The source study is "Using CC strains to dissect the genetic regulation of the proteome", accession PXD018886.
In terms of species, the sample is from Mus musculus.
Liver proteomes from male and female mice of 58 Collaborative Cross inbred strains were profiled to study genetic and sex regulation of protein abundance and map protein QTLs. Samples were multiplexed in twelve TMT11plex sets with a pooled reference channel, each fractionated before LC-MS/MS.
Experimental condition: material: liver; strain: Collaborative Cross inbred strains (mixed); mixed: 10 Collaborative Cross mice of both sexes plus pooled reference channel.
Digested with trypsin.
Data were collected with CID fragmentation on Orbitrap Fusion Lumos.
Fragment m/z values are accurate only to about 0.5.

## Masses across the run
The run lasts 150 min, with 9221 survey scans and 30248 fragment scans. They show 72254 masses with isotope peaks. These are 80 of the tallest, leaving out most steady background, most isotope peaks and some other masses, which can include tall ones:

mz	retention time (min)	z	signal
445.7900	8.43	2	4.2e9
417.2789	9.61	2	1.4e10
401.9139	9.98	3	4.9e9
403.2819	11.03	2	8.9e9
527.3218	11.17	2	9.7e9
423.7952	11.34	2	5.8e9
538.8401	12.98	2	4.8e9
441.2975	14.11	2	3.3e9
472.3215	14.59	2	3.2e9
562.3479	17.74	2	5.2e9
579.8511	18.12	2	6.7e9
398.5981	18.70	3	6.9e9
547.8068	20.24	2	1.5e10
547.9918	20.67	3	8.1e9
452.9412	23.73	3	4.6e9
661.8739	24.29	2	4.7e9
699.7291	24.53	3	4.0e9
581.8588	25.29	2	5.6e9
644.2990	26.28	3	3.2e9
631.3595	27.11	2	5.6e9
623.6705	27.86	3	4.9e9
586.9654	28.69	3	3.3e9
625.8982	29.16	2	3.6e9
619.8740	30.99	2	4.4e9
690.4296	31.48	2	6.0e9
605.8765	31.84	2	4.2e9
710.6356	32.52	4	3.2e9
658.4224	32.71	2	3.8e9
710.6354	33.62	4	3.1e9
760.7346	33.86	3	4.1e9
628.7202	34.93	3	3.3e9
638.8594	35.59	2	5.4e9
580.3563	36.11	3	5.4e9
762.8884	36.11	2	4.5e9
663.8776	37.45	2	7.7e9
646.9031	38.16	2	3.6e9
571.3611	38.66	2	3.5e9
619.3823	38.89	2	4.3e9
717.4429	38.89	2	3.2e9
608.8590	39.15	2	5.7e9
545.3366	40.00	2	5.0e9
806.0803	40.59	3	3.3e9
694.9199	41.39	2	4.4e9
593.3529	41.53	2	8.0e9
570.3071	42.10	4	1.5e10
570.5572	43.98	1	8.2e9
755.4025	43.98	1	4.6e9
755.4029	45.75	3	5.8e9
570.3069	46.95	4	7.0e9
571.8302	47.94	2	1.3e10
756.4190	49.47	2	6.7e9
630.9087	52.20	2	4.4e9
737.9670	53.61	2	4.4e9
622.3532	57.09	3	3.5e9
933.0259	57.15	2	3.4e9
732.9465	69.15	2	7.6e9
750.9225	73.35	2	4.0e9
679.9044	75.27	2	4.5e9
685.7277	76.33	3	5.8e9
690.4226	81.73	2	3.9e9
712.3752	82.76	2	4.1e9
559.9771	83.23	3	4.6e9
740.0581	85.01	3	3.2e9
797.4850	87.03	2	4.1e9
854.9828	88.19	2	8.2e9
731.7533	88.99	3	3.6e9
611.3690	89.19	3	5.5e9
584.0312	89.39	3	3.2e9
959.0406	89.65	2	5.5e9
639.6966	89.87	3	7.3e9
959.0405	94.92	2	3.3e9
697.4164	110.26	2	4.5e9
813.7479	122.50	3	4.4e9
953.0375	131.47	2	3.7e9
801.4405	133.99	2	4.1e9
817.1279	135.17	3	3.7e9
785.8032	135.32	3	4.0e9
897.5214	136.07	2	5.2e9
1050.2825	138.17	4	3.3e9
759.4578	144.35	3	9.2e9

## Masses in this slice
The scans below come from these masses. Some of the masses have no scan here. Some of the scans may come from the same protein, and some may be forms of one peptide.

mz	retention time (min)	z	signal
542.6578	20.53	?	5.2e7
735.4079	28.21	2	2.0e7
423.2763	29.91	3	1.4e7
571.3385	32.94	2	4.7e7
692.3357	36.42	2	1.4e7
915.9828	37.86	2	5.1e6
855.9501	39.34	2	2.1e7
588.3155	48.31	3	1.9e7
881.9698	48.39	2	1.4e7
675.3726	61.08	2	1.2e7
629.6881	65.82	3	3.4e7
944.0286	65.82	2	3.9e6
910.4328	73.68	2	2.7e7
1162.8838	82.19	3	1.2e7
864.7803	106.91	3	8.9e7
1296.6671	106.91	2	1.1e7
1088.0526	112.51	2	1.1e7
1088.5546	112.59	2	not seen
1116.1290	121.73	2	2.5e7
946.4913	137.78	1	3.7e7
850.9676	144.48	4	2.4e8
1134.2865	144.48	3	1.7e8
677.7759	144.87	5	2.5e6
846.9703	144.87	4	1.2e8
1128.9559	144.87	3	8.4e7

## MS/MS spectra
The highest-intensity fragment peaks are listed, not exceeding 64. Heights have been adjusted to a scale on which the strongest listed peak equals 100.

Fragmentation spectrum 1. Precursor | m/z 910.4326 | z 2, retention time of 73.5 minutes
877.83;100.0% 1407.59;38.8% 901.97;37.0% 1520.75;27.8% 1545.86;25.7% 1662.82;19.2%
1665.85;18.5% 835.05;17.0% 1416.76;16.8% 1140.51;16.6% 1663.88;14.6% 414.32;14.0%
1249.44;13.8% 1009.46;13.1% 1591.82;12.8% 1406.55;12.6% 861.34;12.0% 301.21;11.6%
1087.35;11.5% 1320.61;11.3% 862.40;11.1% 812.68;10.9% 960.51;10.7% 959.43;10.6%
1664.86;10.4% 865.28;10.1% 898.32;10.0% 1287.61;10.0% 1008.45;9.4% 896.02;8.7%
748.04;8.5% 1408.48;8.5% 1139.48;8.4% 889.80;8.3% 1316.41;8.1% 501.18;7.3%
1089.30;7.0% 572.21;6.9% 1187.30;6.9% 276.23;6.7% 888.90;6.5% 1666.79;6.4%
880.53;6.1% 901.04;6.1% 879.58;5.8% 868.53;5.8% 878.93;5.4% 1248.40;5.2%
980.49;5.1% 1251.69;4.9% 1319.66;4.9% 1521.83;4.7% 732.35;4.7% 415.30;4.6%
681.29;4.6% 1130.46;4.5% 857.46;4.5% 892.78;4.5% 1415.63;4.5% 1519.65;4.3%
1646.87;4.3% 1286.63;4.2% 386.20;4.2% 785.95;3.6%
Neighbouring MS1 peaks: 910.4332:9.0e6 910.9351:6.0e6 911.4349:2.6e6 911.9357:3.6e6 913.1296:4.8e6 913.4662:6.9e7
Assignments: y2+ +TR at 276.23, y5+ +FEE at 681.29, y7+ +FM at 959.43, y9+ +C(cam)E at 1248.40, y10+ +A at 1319.66, y11+ +S at 1406.55, y12+ +I at 1519.65, b1+ +(tmt)-A at 301.21, b2+ +I at 414.32, b3+ +S at 501.18, b5+ +AC(cam) at 732.35, b6+ +E at 861.34, b7+ +F at 1008.45, b8+ +M at 1139.48, b9+ +F at 1286.63, b10+ +E at 1415.63, a2+ at 386.20, a7+ at 980.49, b2+ M+1 at 415.30
Peptide call: (tmt)-AISAC(cam)EFMFEETR
Estimated confidence: 0.99
Source protein: Long-chain specific acyl-CoA dehydrogenase, mitochondrial (Acadl, P51174)

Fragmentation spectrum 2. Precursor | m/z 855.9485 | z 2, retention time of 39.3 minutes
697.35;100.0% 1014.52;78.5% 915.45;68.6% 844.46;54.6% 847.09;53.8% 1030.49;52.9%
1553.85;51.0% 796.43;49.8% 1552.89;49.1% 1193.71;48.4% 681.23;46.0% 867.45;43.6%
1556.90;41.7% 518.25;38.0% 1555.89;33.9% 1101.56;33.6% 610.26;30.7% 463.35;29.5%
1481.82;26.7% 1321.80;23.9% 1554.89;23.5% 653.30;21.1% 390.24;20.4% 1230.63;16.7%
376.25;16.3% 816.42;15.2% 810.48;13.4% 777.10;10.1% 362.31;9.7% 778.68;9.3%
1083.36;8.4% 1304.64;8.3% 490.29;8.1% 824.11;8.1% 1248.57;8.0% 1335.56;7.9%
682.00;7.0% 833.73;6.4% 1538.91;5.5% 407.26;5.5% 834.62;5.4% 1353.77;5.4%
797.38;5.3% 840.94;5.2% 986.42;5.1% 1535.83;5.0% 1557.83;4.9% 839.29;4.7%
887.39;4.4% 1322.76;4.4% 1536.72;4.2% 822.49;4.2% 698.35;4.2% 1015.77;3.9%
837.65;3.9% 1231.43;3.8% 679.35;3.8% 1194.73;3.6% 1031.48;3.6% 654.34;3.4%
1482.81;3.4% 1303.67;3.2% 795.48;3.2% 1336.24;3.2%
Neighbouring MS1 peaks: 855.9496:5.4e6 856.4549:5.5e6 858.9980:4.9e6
Assignments: y1+ +K(tmt) at 376.25, y2+ +S at 463.35, y3+ +F at 610.26, y4+ +S at 697.35, y5+ +V at 796.43, y6+ +A at 867.45, y7+ +Y at 1030.49, y8+ +Y at 1193.71, y9+ +Q at 1321.80, b1+ +(tmt)-C(cam) at 390.24, b2+ +Q at 518.25, b3+ +Y at 681.23, b4+ +Y at 844.46, b5+ +A at 915.45, b6+ +V at 1014.52, b7+ +S at 1101.56, b8+ +F at 1248.57, b9+ +S at 1335.56, y4-H2O+ at 679.35, y9-H2O+ at 1303.67, y9-NH3+ at 1304.64, b7-H2O+ at 1083.36, b8-H2O+ at 1230.63, a1+ at 362.31, a2+ at 490.29, a3+ at 653.30, a4+ at 816.42, a5+ at 887.39, a6+ at 986.42, precursor-H2O++ at 847.09, y4+ M+1 at 698.35, y5+ M+1 at 797.38, y7+ M+1 at 1031.48, y8+ M+1 at 1194.73, y9+ M+1 at 1322.76
Peptide call: (tmt)-C(cam)QYYAVSFSK(tmt)
Estimated confidence: 0.99
Source protein: Dipeptidyl peptidase 4 (Dpp4, P28843)

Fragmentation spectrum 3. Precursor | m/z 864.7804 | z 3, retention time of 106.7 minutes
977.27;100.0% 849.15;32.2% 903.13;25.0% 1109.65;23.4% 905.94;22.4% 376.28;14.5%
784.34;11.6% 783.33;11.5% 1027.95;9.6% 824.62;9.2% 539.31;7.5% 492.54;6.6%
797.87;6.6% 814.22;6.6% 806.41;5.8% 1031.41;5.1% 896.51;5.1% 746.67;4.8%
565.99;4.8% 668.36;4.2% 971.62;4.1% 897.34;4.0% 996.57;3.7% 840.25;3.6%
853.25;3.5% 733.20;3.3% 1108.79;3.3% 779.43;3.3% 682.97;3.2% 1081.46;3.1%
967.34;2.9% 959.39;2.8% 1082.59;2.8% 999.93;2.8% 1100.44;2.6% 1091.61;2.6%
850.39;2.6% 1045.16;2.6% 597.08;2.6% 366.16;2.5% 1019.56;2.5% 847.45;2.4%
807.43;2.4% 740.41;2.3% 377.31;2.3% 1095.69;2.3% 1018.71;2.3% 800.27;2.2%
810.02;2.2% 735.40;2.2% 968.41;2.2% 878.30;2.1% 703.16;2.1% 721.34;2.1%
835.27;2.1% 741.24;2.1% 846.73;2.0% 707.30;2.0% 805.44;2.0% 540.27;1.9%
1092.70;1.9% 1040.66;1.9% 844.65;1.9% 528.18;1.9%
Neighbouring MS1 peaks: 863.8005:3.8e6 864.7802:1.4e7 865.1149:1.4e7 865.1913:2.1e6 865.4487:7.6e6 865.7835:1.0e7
Assignments: y1+ +K(tmt) at 376.28, y2+ +Y at 539.31, y3+ +E at 668.36, y4+ +D at 783.33, y5+ +I at 896.51, y7+ +NA at 1081.46, b4+ at 707.30, b5+ +V at 806.41, b8+ +VAD at 1091.61, b14++ at 849.15, b15++ +I at 905.94, b17++ +DE at 1027.95, y1+ M+1 at 377.31, y2+ M+1 at 540.27, b5+ M+1 at 807.43, b8+ M+1 at 1092.70
Peptide call: (tmt)-QFTTVVADTGDFNAIDEYK(tmt)
Estimated confidence: 0.90

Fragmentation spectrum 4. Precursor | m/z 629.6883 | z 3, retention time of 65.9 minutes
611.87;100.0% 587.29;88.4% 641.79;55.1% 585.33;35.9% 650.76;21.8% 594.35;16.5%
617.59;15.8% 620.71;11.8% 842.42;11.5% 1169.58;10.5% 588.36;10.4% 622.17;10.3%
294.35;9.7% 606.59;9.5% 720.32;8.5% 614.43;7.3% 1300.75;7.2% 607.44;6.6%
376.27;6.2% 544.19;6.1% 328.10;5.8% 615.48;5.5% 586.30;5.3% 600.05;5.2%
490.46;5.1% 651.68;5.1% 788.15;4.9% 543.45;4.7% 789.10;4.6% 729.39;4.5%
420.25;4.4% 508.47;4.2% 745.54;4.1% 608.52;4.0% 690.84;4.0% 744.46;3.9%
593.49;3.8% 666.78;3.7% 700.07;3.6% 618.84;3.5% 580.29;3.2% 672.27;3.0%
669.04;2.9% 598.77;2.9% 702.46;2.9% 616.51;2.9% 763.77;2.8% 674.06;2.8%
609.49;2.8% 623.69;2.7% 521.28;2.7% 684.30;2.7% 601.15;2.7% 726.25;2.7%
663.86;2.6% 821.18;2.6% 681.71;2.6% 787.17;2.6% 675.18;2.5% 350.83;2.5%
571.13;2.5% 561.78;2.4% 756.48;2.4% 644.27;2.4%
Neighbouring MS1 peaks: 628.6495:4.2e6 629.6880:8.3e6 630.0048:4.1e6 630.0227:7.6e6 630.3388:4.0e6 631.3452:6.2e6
Assignments: y1+ +K(tmt) at 376.27, y2+ +N at 490.46, y3+ +P at 587.29, y3++ at 294.35, b4+ at 729.39, b5+ +I at 842.42, b8++ +DET at 594.35, b9+ +L at 1300.75, b9++ at 650.76, b11++ +PN at 756.48, b8-H2O+ at 1169.58, b8-H2O++ at 585.33, b9-H2O++ at 641.79, y3+ M+1 at 588.36
Peptide call: (tmt)-LQEEIDETLPNK(tmt)
Estimated confidence: 0.99
Source protein: Cytochrome P450 3A41 (Cyp3a41a, Q9JMA7)

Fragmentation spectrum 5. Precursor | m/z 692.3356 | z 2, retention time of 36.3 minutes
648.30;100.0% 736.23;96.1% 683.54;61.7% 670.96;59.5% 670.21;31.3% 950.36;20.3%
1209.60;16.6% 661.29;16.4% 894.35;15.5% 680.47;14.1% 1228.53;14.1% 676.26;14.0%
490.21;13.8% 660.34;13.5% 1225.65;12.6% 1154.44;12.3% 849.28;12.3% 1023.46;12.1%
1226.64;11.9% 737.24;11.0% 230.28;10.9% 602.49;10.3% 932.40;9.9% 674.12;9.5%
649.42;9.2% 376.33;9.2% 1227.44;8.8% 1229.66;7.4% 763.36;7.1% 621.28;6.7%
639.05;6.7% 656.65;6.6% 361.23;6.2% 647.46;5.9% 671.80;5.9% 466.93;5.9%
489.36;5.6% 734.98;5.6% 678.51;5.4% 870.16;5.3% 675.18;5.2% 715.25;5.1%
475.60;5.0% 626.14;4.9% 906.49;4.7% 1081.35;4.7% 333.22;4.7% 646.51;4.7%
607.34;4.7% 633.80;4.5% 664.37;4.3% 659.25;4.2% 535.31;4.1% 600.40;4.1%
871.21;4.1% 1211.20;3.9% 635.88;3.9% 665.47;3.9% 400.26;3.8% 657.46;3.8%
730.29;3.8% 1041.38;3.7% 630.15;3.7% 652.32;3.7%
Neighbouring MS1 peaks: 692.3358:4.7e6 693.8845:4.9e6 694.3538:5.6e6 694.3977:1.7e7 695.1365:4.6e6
Assignments: y4+ at 535.31, y5+ +L at 648.30, y6+ +D at 763.36, y7+ +M at 894.35, y8+ +E at 1023.46, b1+ +(tmt)-M at 361.23, b2+ +E at 490.21, b3+ +M at 621.28, b4+ +D at 736.23, b5+ +L at 849.28, b6+ +T at 950.36, b7+ +M at 1081.35, b8+ +Q at 1209.60, b6-H2O+ at 932.40, a1+ at 333.22, precursor-H2O++ at 683.54, y5+ M+1 at 649.42, b4+ M+1 at 737.24
Peptide call: (tmt)-MEMDLTMQR
Estimated confidence: 0.99
Source protein: E3 ubiquitin-protein ligase TRIM21 (Trim21, Q921V6)

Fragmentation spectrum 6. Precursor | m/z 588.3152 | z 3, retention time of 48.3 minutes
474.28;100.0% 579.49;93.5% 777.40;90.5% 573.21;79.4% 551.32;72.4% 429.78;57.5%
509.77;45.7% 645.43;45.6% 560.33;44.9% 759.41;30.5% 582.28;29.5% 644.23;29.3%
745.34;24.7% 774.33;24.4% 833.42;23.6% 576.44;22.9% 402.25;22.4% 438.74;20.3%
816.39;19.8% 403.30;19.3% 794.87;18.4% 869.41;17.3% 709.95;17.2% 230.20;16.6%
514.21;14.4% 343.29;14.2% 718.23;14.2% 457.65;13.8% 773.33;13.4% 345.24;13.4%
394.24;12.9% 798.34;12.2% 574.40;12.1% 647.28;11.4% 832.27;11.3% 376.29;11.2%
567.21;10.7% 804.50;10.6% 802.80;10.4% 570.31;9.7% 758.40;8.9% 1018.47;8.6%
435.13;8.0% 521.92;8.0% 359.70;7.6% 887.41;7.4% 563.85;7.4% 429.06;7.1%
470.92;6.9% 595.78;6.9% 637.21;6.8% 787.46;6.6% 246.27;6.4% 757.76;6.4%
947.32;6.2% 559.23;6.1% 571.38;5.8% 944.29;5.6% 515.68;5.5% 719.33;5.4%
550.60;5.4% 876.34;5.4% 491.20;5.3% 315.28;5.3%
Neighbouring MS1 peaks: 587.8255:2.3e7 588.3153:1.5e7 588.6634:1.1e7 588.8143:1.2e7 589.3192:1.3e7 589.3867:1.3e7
Assignments: y2+ +AR at 246.27, y3+ +V at 345.24, y5+ +VE at 573.21, y6+ +A at 644.23, y7+ +T at 745.34, y8+ +A at 816.39, y9+ +A at 887.41, b4+ at 647.28, b5+ +A at 718.23, b7+ +SA at 876.34, b8+ +A at 947.32, b9+ +A at 1018.47, b9++ at 509.77, b10++ +T at 560.33, b11++ +A at 595.78, b12++ +V at 645.43, b13++ +E at 709.95, b14++ +V at 759.41, b15++ +A at 794.87, y9-H2O++ at 435.13, b6-H2O+ at 787.46, b10-H2O++ at 551.32, y4+ or b8++ at 474.28, precursor-H2O+++ at 582.28, y5+ M+1 at 574.40, b5+ M+1 at 719.33
Peptide call: (tmt)-C(cam)SGIASAAATAVEVAR
Estimated confidence: 0.99
Source protein: Nicotinate-nucleotide pyrophosphorylase [carboxylating] (Qprt, Q91X91)

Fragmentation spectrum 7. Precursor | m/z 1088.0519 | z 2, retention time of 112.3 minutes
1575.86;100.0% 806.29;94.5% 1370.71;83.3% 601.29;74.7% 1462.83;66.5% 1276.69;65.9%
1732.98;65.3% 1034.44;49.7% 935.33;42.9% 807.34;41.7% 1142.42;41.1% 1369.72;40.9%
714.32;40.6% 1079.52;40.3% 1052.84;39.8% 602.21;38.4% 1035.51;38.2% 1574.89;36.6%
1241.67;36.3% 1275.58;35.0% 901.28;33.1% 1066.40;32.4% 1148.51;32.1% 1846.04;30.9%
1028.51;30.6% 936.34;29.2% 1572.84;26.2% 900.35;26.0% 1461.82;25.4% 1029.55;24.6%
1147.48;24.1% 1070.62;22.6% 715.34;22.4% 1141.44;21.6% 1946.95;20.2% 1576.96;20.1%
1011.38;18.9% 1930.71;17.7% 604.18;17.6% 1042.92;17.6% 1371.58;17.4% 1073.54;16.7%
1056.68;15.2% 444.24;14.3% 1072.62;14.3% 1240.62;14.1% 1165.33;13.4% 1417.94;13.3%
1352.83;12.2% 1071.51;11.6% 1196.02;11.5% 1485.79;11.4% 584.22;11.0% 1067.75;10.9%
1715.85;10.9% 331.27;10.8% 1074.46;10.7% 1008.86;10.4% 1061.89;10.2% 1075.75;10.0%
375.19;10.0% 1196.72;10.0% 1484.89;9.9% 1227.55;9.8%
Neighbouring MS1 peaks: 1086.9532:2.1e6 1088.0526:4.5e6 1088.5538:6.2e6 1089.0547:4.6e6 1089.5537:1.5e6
Assignments: y3+ +EAR at 375.19, y5+ +PE at 601.29, y6+ +L at 714.32, y7+ +W at 900.35, y8+ +Q at 1028.51, y9+ +L at 1141.44, y10+ +V at 1240.62, y11+ +E at 1369.72, b1+ +(tmt)-T at 331.27, b2+ +I at 444.24, b3+ +C(cam) at 604.18, b5+ +SD at 806.29, b6+ +E at 935.33, b7+ +V at 1034.44, b8+ +L at 1147.48, b9+ +Q at 1275.58, b10+ +W at 1461.82, b11+ +L at 1574.89, y5-NH3+ at 584.22, y8-NH3+ at 1011.38, y5+ M+1 at 602.21, y6+ M+1 at 715.34, b5+ M+1 at 807.34, b6+ M+1 at 936.34, y8+ M+1 at 1029.55, b7+ M+1 at 1035.51
Peptide call: (tmt)-TIC(cam)SDEVLQWLPEEAR
Estimated confidence: 0.99
Source protein: LLGL scribble cell polarity complex component 2 (Llgl2, Q3TJ91)

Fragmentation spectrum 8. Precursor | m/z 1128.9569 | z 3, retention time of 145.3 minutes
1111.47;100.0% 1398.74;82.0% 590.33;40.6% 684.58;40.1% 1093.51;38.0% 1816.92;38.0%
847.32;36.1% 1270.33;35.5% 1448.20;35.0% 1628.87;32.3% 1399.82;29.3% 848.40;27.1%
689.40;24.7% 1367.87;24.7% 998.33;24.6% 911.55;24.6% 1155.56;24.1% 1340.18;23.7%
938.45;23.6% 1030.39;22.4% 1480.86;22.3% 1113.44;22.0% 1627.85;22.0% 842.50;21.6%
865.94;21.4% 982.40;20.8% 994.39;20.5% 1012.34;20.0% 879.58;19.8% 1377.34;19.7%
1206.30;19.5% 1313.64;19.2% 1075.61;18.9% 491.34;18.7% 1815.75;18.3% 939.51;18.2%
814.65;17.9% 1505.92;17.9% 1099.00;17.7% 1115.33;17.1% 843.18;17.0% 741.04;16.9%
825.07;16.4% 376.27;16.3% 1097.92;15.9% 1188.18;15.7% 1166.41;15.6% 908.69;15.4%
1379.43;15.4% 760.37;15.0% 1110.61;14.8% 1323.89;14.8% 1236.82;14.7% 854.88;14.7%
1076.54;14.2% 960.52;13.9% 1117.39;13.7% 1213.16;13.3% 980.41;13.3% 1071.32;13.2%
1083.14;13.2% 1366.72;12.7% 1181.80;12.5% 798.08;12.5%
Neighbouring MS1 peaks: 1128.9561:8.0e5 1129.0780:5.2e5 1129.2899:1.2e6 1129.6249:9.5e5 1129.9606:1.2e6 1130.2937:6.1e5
Assignments: y1+ +K(tmt) at 376.27, y2+ +D at 491.34, y3+ +V at 590.33, y4+ +V at 689.40, y5+ +A at 760.37, y6+ +S at 847.32, y7+ +I at 960.52, y8+ +D at 1075.61, y11+ +PLL at 1398.74, y15++ at 879.58, b7+ at 938.45, b11+ at 1367.87, b11++ at 684.58, b12+ +L at 1480.86, b12++ at 741.04, b13+ +F at 1627.85, b14++ +G at 843.18, b15+ +M at 1815.75, b15++ at 908.69, b17++ +GN at 994.39, b19++ +PL at 1099.00, b20++ +L at 1155.56, b21++ +D at 1213.16, b23++ +IS at 1313.64, b26++ +AVV at 1448.20, b7+ M+1 at 939.51, y8+ M+1 at 1076.54, y11+ M+1 at 1399.82
Peptide call: (tmt)-VEAPQALSENVLFGMGNPLLDISAVVDK(tmt)
Estimated confidence: 0.99
Source protein: Adenosine kinase (Adk, P55264)

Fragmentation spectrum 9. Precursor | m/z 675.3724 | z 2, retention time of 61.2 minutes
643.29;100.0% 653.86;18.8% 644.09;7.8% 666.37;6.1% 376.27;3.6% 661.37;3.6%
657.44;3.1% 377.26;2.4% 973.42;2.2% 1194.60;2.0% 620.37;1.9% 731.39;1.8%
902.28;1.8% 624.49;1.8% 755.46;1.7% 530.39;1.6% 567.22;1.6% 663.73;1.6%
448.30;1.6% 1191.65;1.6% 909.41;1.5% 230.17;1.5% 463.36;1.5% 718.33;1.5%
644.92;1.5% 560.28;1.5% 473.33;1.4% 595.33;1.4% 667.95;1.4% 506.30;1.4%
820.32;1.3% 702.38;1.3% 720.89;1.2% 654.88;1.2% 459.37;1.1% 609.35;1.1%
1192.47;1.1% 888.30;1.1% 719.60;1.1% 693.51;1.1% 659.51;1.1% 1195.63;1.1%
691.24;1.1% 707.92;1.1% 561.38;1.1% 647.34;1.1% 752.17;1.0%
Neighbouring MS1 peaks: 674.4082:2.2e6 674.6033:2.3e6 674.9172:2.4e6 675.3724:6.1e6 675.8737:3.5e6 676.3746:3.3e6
Assignments: y1+ +K(tmt) at 376.27, y6+ at 973.42, b1+ +(tmt)-F at 377.26, precursor-H2O++ at 666.37
Peptide call: (tmt)-FAFMTM(ox)K(tmt)
Estimated confidence: 0.80
Competing matches: (tmt)-FAFM(ox)TMK(tmt), 0.10
Source protein: Cytochrome P450 3A41 (Cyp3a41a, Q9JMA7)

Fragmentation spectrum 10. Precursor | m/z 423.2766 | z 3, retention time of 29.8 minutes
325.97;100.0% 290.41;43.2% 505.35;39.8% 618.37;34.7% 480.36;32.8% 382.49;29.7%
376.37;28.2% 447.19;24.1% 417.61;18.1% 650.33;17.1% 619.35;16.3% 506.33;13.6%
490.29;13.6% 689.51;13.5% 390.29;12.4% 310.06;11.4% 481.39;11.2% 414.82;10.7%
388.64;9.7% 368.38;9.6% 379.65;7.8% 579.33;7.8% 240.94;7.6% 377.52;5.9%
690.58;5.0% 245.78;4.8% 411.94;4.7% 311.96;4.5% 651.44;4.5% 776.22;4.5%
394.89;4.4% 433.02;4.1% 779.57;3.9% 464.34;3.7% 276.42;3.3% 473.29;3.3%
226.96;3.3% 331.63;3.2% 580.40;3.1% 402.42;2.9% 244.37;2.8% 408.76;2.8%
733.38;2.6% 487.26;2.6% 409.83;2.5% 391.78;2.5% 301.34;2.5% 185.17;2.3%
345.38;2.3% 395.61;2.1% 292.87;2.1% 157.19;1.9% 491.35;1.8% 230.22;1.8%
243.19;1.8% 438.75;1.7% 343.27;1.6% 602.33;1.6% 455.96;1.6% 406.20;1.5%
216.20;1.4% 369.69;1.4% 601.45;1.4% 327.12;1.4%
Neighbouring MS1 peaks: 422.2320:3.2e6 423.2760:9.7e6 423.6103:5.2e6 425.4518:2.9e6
Assignments: y1+ +K(tmt) at 376.37, y2+ +E at 505.35, y3+ +L at 618.37, y3++ at 310.06, y4+ +A at 689.51, y4++ at 345.38, y5++ +V at 394.89, b2+ +(tmt)-IH at 480.36, b3+ +V at 579.33, b3++ at 290.41, b4+ +A at 650.33, b4++ at 325.97, b5++ +L at 382.49, b6++ +E at 447.19, precursor-H2O+++ at 417.61, y1+ M+1 at 377.52, b2+ M+1 at 481.39, y2+ M+1 at 506.33, b3+ M+1 at 580.40, y3+ M+1 at 619.35, b4+ M+1 at 651.44, y4+ M+1 at 690.58
Peptide call: (tmt)-IHVALEK(tmt)
Estimated confidence: 0.99
Source protein: E3 ubiquitin-protein ligase TRIM21 (Trim21, Q921V6)

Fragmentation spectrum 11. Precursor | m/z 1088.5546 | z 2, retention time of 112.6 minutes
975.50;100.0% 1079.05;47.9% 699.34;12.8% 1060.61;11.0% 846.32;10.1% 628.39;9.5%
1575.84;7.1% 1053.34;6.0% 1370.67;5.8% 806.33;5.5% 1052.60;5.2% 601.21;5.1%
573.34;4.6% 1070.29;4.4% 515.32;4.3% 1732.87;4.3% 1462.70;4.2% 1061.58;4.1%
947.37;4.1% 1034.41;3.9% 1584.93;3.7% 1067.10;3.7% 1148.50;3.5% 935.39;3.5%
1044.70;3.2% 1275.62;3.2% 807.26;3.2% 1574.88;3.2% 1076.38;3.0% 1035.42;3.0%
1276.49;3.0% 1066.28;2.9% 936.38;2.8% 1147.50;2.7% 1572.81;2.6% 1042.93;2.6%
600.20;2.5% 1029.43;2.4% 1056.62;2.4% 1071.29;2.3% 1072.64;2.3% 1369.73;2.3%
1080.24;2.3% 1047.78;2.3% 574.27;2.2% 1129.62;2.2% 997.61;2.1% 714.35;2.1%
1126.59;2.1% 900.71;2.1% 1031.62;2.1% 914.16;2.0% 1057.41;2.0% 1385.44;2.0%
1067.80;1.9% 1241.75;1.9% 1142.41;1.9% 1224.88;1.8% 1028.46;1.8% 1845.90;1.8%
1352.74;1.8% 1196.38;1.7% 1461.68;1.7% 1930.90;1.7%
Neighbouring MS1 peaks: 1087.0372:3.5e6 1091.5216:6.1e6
Relative to scan 7, this peptide measures about 1.01 Da heavier. Shared peaks include that scan's b5+, b6+, b7+, b8+, y5+ and y6+.
Assignments: y5+ at 601.21, y6+ +L at 714.35, y8+ +Q(deam)W at 1029.43, y8++ at 515.32, y11+ +EVL at 1370.67, y13+ +SD at 1572.81, y14+ +C(cam) at 1732.87, b5+ at 806.33, b6+ +E at 935.39, b7+ +V at 1034.41, b8+ +L at 1147.50, b10+ +Q(deam)W at 1462.70, b11+ +L at 1575.84, b14+ +PEE at 1930.90, y11-H2O+ at 1352.74, b8-H2O+ at 1129.62, precursor-H2O++ at 1079.05, b5+ M+1 at 807.26, b7+ M+1 at 1035.42
Peptide call: (tmt)-TIC(cam)SDEVLQ(deam)WLPEEAR
Estimated confidence: 0.85
Source protein: LLGL scribble cell polarity complex component 2 (Llgl2, Q3TJ91)

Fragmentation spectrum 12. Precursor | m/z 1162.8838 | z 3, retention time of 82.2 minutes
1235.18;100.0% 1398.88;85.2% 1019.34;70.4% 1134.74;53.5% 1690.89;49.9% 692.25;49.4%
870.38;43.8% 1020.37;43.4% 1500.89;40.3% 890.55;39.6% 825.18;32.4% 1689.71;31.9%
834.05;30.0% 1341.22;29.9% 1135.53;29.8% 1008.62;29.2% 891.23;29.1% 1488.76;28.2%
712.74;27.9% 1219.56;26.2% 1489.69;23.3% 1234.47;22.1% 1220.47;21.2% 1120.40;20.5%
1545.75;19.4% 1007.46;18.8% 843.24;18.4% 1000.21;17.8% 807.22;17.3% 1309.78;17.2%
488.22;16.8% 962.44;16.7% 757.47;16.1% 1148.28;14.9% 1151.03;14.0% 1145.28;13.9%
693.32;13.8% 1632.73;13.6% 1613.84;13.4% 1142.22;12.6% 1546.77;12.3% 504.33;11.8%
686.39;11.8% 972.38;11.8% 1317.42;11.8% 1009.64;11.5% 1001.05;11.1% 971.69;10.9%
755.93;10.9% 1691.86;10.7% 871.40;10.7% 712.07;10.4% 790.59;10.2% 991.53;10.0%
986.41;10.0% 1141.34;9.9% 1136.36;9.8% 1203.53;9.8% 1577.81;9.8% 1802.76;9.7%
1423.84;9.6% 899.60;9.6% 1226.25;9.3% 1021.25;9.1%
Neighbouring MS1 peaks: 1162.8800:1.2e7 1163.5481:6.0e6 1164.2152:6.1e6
Assignments: y4+ at 488.22, y6+ +GF at 692.25, y7+ +D at 807.22, y9+ +PD at 1019.34, y10+ +E at 1148.28, y11+ +A at 1219.56, y14+ +PGD at 1488.76, y15+ +G at 1545.75, y16+ +S at 1632.73, y17+ +G at 1689.71, y18+ +I at 1802.76, b4+ at 686.39, b5+ +A at 757.47, b6+ +L at 870.38, b7+ +H at 1007.46, b7++ at 504.33, b11+ at 1423.84, b12++ +S at 755.93, b14++ +SS at 843.24, b15++ +I at 899.60, b17++ +GS at 971.69, b18++ +G at 1000.21, b21++ +PGD at 1134.74, b23++ +AE at 1234.47, y12-NH3+ at 1317.42, b17-H2O++ at 962.44, y6+ M+1 at 693.32, b6+ M+1 at 871.40, y9+ M+1 at 1020.37, y11+ M+1 at 1220.47, y14+ M+1 at 1489.69, y15+ M+1 at 1546.77
Peptide call: (tmt)-SQLQALHIGMDSSSIGSGPGDAEPDDGFPESR
Estimated confidence: 0.99
Source protein: Rho-associated protein kinase 2 (Rock2, P70336)

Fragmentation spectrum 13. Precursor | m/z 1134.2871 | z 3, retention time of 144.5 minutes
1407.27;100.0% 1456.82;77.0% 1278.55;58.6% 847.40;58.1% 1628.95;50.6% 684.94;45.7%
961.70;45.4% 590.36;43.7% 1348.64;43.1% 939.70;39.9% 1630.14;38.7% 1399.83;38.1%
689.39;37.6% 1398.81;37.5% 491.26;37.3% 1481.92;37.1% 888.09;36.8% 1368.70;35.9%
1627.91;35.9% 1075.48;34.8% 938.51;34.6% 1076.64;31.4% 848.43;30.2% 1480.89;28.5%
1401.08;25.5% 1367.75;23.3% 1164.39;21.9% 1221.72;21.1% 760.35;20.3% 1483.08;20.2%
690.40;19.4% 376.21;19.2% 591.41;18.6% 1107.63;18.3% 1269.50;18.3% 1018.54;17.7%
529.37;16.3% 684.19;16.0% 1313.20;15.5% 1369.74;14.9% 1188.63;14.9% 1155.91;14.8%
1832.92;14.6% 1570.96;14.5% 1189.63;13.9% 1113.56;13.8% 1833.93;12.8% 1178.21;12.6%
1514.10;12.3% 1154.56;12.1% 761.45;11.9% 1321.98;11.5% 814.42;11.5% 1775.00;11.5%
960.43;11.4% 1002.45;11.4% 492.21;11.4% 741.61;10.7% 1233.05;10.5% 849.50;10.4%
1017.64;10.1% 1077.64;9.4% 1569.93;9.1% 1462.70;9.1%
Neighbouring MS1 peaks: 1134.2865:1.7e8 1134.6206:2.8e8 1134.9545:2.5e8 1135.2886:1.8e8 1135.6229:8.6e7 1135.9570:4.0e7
Against scan 8, this peptide measures about 15.99 Da heavier. Recurring here: that scan's y2+, y3+, y4+, y5+, y6+, y7+, y8+ and y11+. Shifted by that mass, divided by the ion's charge: scan 8's b17++ to 1002.45.
Assignments: y1+ +K(tmt) at 376.21, y2+ +D at 491.26, y3+ +V at 590.36, y4+ +V at 689.39, y5+ +A at 760.35, y6+ +S at 847.40, y7+ +I at 960.43, y8+ +D at 1075.48, y9+ +L at 1188.63, y11+ +PL at 1398.81, y13+ +GN at 1569.93, y17++ at 1017.64, b3+ +(tmt)-VEA at 529.37, b7+ at 938.51, b9+ +SE at 1154.56, b11+ +NV at 1367.75, b12+ +L at 1480.89, b13+ +F at 1627.91, b13++ at 814.42, b17++ at 1002.45, b12-H2O+ at 1462.70, y2+ M+1 at 492.21, y3+ M+1 at 591.41, y4+ M+1 at 690.40, y5+ M+1 at 761.45, y6+ M+1 at 848.43, y9+ M+1 at 1189.63, y11+ M+1 at 1399.83
Peptide call: (tmt)-VEAPQALSENVLFGM(ox)GNPLLDISAVVDK(tmt)
Estimated confidence: 0.99
Source protein: Adenosine kinase (Adk, P55264)

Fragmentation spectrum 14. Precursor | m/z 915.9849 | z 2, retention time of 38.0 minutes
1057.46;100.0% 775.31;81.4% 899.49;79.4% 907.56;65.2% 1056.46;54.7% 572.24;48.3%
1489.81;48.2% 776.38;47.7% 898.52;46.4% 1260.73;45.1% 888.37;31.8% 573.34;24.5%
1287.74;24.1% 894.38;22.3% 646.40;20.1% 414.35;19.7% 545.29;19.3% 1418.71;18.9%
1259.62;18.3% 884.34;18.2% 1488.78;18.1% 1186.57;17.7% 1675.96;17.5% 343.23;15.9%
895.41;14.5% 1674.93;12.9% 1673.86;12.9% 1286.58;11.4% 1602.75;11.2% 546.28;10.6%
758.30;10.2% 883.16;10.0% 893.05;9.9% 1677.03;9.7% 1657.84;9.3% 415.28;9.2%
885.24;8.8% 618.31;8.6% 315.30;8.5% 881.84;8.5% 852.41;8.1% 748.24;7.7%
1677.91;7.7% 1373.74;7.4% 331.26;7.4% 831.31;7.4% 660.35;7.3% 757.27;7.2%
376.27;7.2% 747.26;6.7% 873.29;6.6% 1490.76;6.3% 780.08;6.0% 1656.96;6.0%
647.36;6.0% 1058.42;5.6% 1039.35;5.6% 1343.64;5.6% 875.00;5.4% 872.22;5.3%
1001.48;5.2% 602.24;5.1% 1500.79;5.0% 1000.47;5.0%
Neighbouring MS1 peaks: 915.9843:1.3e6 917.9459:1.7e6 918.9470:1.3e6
Assignments: y3+ +GVR at 331.26, y5+ +LQ at 572.24, y8+ +GSD at 831.31, y11+ +PGA at 1056.46, y13+ +TE at 1286.58, y15+ +AM at 1488.78, b1+ +(tmt)-I at 343.23, b2+ +A at 414.35, b3+ +M at 545.29, b4+ +T at 646.40, b5+ +E at 775.31, b6+ +P at 872.22, b8+ +GA at 1000.47, b9+ +G at 1057.46, b11+ +SD at 1259.62, b13+ +LQ at 1500.79, b15+ +GV at 1656.96, y9-H2O+ at 884.34, a1+ at 315.30, a4+ at 618.31, a5+ at 747.26, y5+ M+1 at 573.34, b4+ M+1 at 647.36, b5+ M+1 at 776.38, y9-H2O+ M+1 at 885.24, b9+ M+1 at 1058.42
Peptide call: (tmt)-IAMTEPGAGSDLQGVR
Estimated confidence: 0.99
Source protein: Long-chain specific acyl-CoA dehydrogenase, mitochondrial (Acadl, P51174)

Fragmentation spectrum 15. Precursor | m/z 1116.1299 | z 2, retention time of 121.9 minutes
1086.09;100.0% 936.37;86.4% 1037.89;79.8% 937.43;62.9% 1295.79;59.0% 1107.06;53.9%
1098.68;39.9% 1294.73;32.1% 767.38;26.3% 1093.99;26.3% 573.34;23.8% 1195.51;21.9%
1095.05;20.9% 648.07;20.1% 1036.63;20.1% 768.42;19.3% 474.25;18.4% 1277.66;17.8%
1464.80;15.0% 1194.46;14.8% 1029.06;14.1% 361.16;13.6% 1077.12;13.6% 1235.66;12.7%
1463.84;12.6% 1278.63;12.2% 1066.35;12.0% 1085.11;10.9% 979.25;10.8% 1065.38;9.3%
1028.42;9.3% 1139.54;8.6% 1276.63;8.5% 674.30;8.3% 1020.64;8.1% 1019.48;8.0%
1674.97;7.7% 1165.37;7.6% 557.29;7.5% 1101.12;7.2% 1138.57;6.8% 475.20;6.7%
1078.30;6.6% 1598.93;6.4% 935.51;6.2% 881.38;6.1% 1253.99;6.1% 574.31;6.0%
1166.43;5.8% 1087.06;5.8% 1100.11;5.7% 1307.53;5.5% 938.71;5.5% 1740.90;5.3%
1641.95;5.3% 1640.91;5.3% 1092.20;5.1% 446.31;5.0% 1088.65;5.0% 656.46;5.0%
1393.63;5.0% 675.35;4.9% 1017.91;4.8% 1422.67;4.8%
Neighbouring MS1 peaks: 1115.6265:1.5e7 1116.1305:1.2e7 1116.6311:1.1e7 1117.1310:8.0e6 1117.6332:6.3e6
Assignments: y5+ at 557.29, y7+ +PL at 767.38, y9+ +LR at 1036.63, y11+ +EE at 1294.73, y11++ at 648.07, b2+ +(tmt)-ML at 474.25, b3+ +V at 573.34, b4+ +T at 674.30, b6+ +FD at 936.37, b7+ +E at 1065.38, b8+ +E at 1194.46, b9+ +L at 1307.53, b10+ +R at 1463.84, b15++ at 979.25, y11-H2O+ at 1276.63, y11-NH3+ at 1277.66, y14-NH3+ at 1640.91, b4-H2O+ at 656.46, a2+ at 446.31, y3+ or b1+ at 361.16, precursor-H2O++ at 1107.06, b2+ M+1 at 475.20, b3+ M+1 at 574.31, b6+ M+1 at 937.43, y11-NH3+ M+1 at 1278.63, y14-NH3+ M+1 at 1641.95
Peptide call: (tmt)-MLVTFDEELRPLPVSVR via the M+1 peak
Estimated confidence: 0.99
Source protein: 26S proteasome non-ATPase regulatory subunit 2 (Psmd2, Q8VDM4)

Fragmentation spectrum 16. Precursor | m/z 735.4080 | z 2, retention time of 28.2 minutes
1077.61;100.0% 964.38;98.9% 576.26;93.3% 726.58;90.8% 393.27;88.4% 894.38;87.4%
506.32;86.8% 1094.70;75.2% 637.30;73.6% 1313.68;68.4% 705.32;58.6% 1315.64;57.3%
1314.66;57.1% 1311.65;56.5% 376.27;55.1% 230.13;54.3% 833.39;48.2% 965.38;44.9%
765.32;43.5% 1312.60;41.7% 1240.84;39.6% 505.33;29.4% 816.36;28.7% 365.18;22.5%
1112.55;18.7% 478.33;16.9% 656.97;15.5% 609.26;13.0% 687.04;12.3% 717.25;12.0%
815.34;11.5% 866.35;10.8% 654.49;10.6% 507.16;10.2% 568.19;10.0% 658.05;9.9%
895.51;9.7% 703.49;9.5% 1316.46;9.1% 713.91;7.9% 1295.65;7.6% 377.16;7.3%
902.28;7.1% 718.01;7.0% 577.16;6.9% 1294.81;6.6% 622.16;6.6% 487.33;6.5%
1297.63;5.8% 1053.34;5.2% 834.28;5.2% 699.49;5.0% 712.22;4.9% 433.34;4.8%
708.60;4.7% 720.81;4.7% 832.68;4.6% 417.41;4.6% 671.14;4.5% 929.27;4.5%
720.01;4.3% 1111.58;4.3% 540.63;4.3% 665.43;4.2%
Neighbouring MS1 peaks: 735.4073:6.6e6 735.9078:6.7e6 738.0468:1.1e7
Assignments: y1+ +K(tmt) at 376.27, y2+ +E at 505.33, y3+ +A at 576.26, y4+ +E at 705.32, y5+ +Q at 833.39, y5++ at 417.41, y6+ +M at 964.38, y7+ +L at 1077.61, b1+ +(tmt)-Y at 393.27, b2+ +L at 506.32, b3+ +M at 637.30, b4+ +Q at 765.32, b5+ +E at 894.38, b7+ +AE at 1094.70, y2-H2O+ at 487.33, y5-H2O+ at 815.34, y5-NH3+ at 816.36, a1+ at 365.18, a2+ at 478.33, a3+ at 609.26, a5+ at 866.35, precursor-H2O++ at 726.58, y1+ M+1 at 377.16, b2+ M+1 at 507.16, y3+ M+1 at 577.16, y5+ M+1 at 834.28, b5+ M+1 at 895.51
Peptide call: (tmt)-YLMQEAEK(tmt)
Estimated confidence: 0.99
Source protein: Cytochrome P450 3A41 (Cyp3a41a, Q9JMA7)

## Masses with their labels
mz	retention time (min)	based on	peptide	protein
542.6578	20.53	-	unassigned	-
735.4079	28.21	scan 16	(tmt)-YLMQEAEK(tmt)	Cyp3a41a
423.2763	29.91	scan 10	(tmt)-IHVALEK(tmt)	Trim21
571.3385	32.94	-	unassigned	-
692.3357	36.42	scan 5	(tmt)-MEMDLTMQR	Trim21
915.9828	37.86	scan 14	(tmt)-IAMTEPGAGSDLQGVR	Acadl
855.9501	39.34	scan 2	(tmt)-C(cam)QYYAVSFSK(tmt)	Dpp4
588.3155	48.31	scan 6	(tmt)-C(cam)SGIASAAATAVEVAR	Qprt
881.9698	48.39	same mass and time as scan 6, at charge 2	(tmt)-C(cam)SGIASAAATAVEVAR	Qprt
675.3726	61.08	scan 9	(tmt)-FAFMTM(ox)K(tmt) (site uncertain)	Cyp3a41a
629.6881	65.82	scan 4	(tmt)-LQEEIDETLPNK(tmt)	Cyp3a41a
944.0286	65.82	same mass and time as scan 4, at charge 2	(tmt)-LQEEIDETLPNK(tmt)	Cyp3a41a
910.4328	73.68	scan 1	(tmt)-AISAC(cam)EFMFEETR	Acadl
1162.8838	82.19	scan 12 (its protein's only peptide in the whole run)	(tmt)-SQLQALHIGMDSSSIGSGPGDAEPDDGFPESR	Rock2 (rests on one peptide)
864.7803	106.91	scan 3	(tmt)-QFTTVVADTGDFNAIDEYK(tmt)	-
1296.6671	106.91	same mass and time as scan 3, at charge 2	(tmt)-QFTTVVADTGDFNAIDEYK(tmt)	-
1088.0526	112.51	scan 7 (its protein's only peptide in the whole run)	(tmt)-TIC(cam)SDEVLQWLPEEAR	Llgl2 (rests on one peptide)
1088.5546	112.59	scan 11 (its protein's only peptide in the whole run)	(tmt)-TIC(cam)SDEVLQ(deam)WLPEEAR	Llgl2 (rests on one peptide)
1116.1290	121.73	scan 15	(tmt)-MLVTFDEELRPLPVSVR via the M+1 peak	Psmd2
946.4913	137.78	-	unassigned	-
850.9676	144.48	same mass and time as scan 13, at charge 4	(tmt)-VEAPQALSENVLFGM(ox)GNPLLDISAVVDK(tmt)	Adk
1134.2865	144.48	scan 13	(tmt)-VEAPQALSENVLFGM(ox)GNPLLDISAVVDK(tmt)	Adk
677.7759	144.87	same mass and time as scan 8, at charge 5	(tmt)-VEAPQALSENVLFGMGNPLLDISAVVDK(tmt)	Adk
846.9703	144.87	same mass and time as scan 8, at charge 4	(tmt)-VEAPQALSENVLFGMGNPLLDISAVVDK(tmt)	Adk
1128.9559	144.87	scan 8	(tmt)-VEAPQALSENVLFGMGNPLLDISAVVDK(tmt)	Adk

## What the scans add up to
- Scans 1 and 14: 2 peptides of Long-chain specific acyl-CoA dehydrogenase, mitochondrial (Acadl, P51174). These scans cover residues 170-185 and 299-311 of its 430 residues.
- Scans 4, 9 and 16: 3 peptides of Cytochrome P450 3A41 (Cyp3a41a, Q9JMA7). These scans cover residues 159-166, 332-343 and 448-454 of its 504 residues.
- Scans 5 and 10: 2 peptides of E3 ubiquitin-protein ligase TRIM21 (Trim21, Q921V6). These scans cover residues 143-149 and 160-168 of its 470 residues.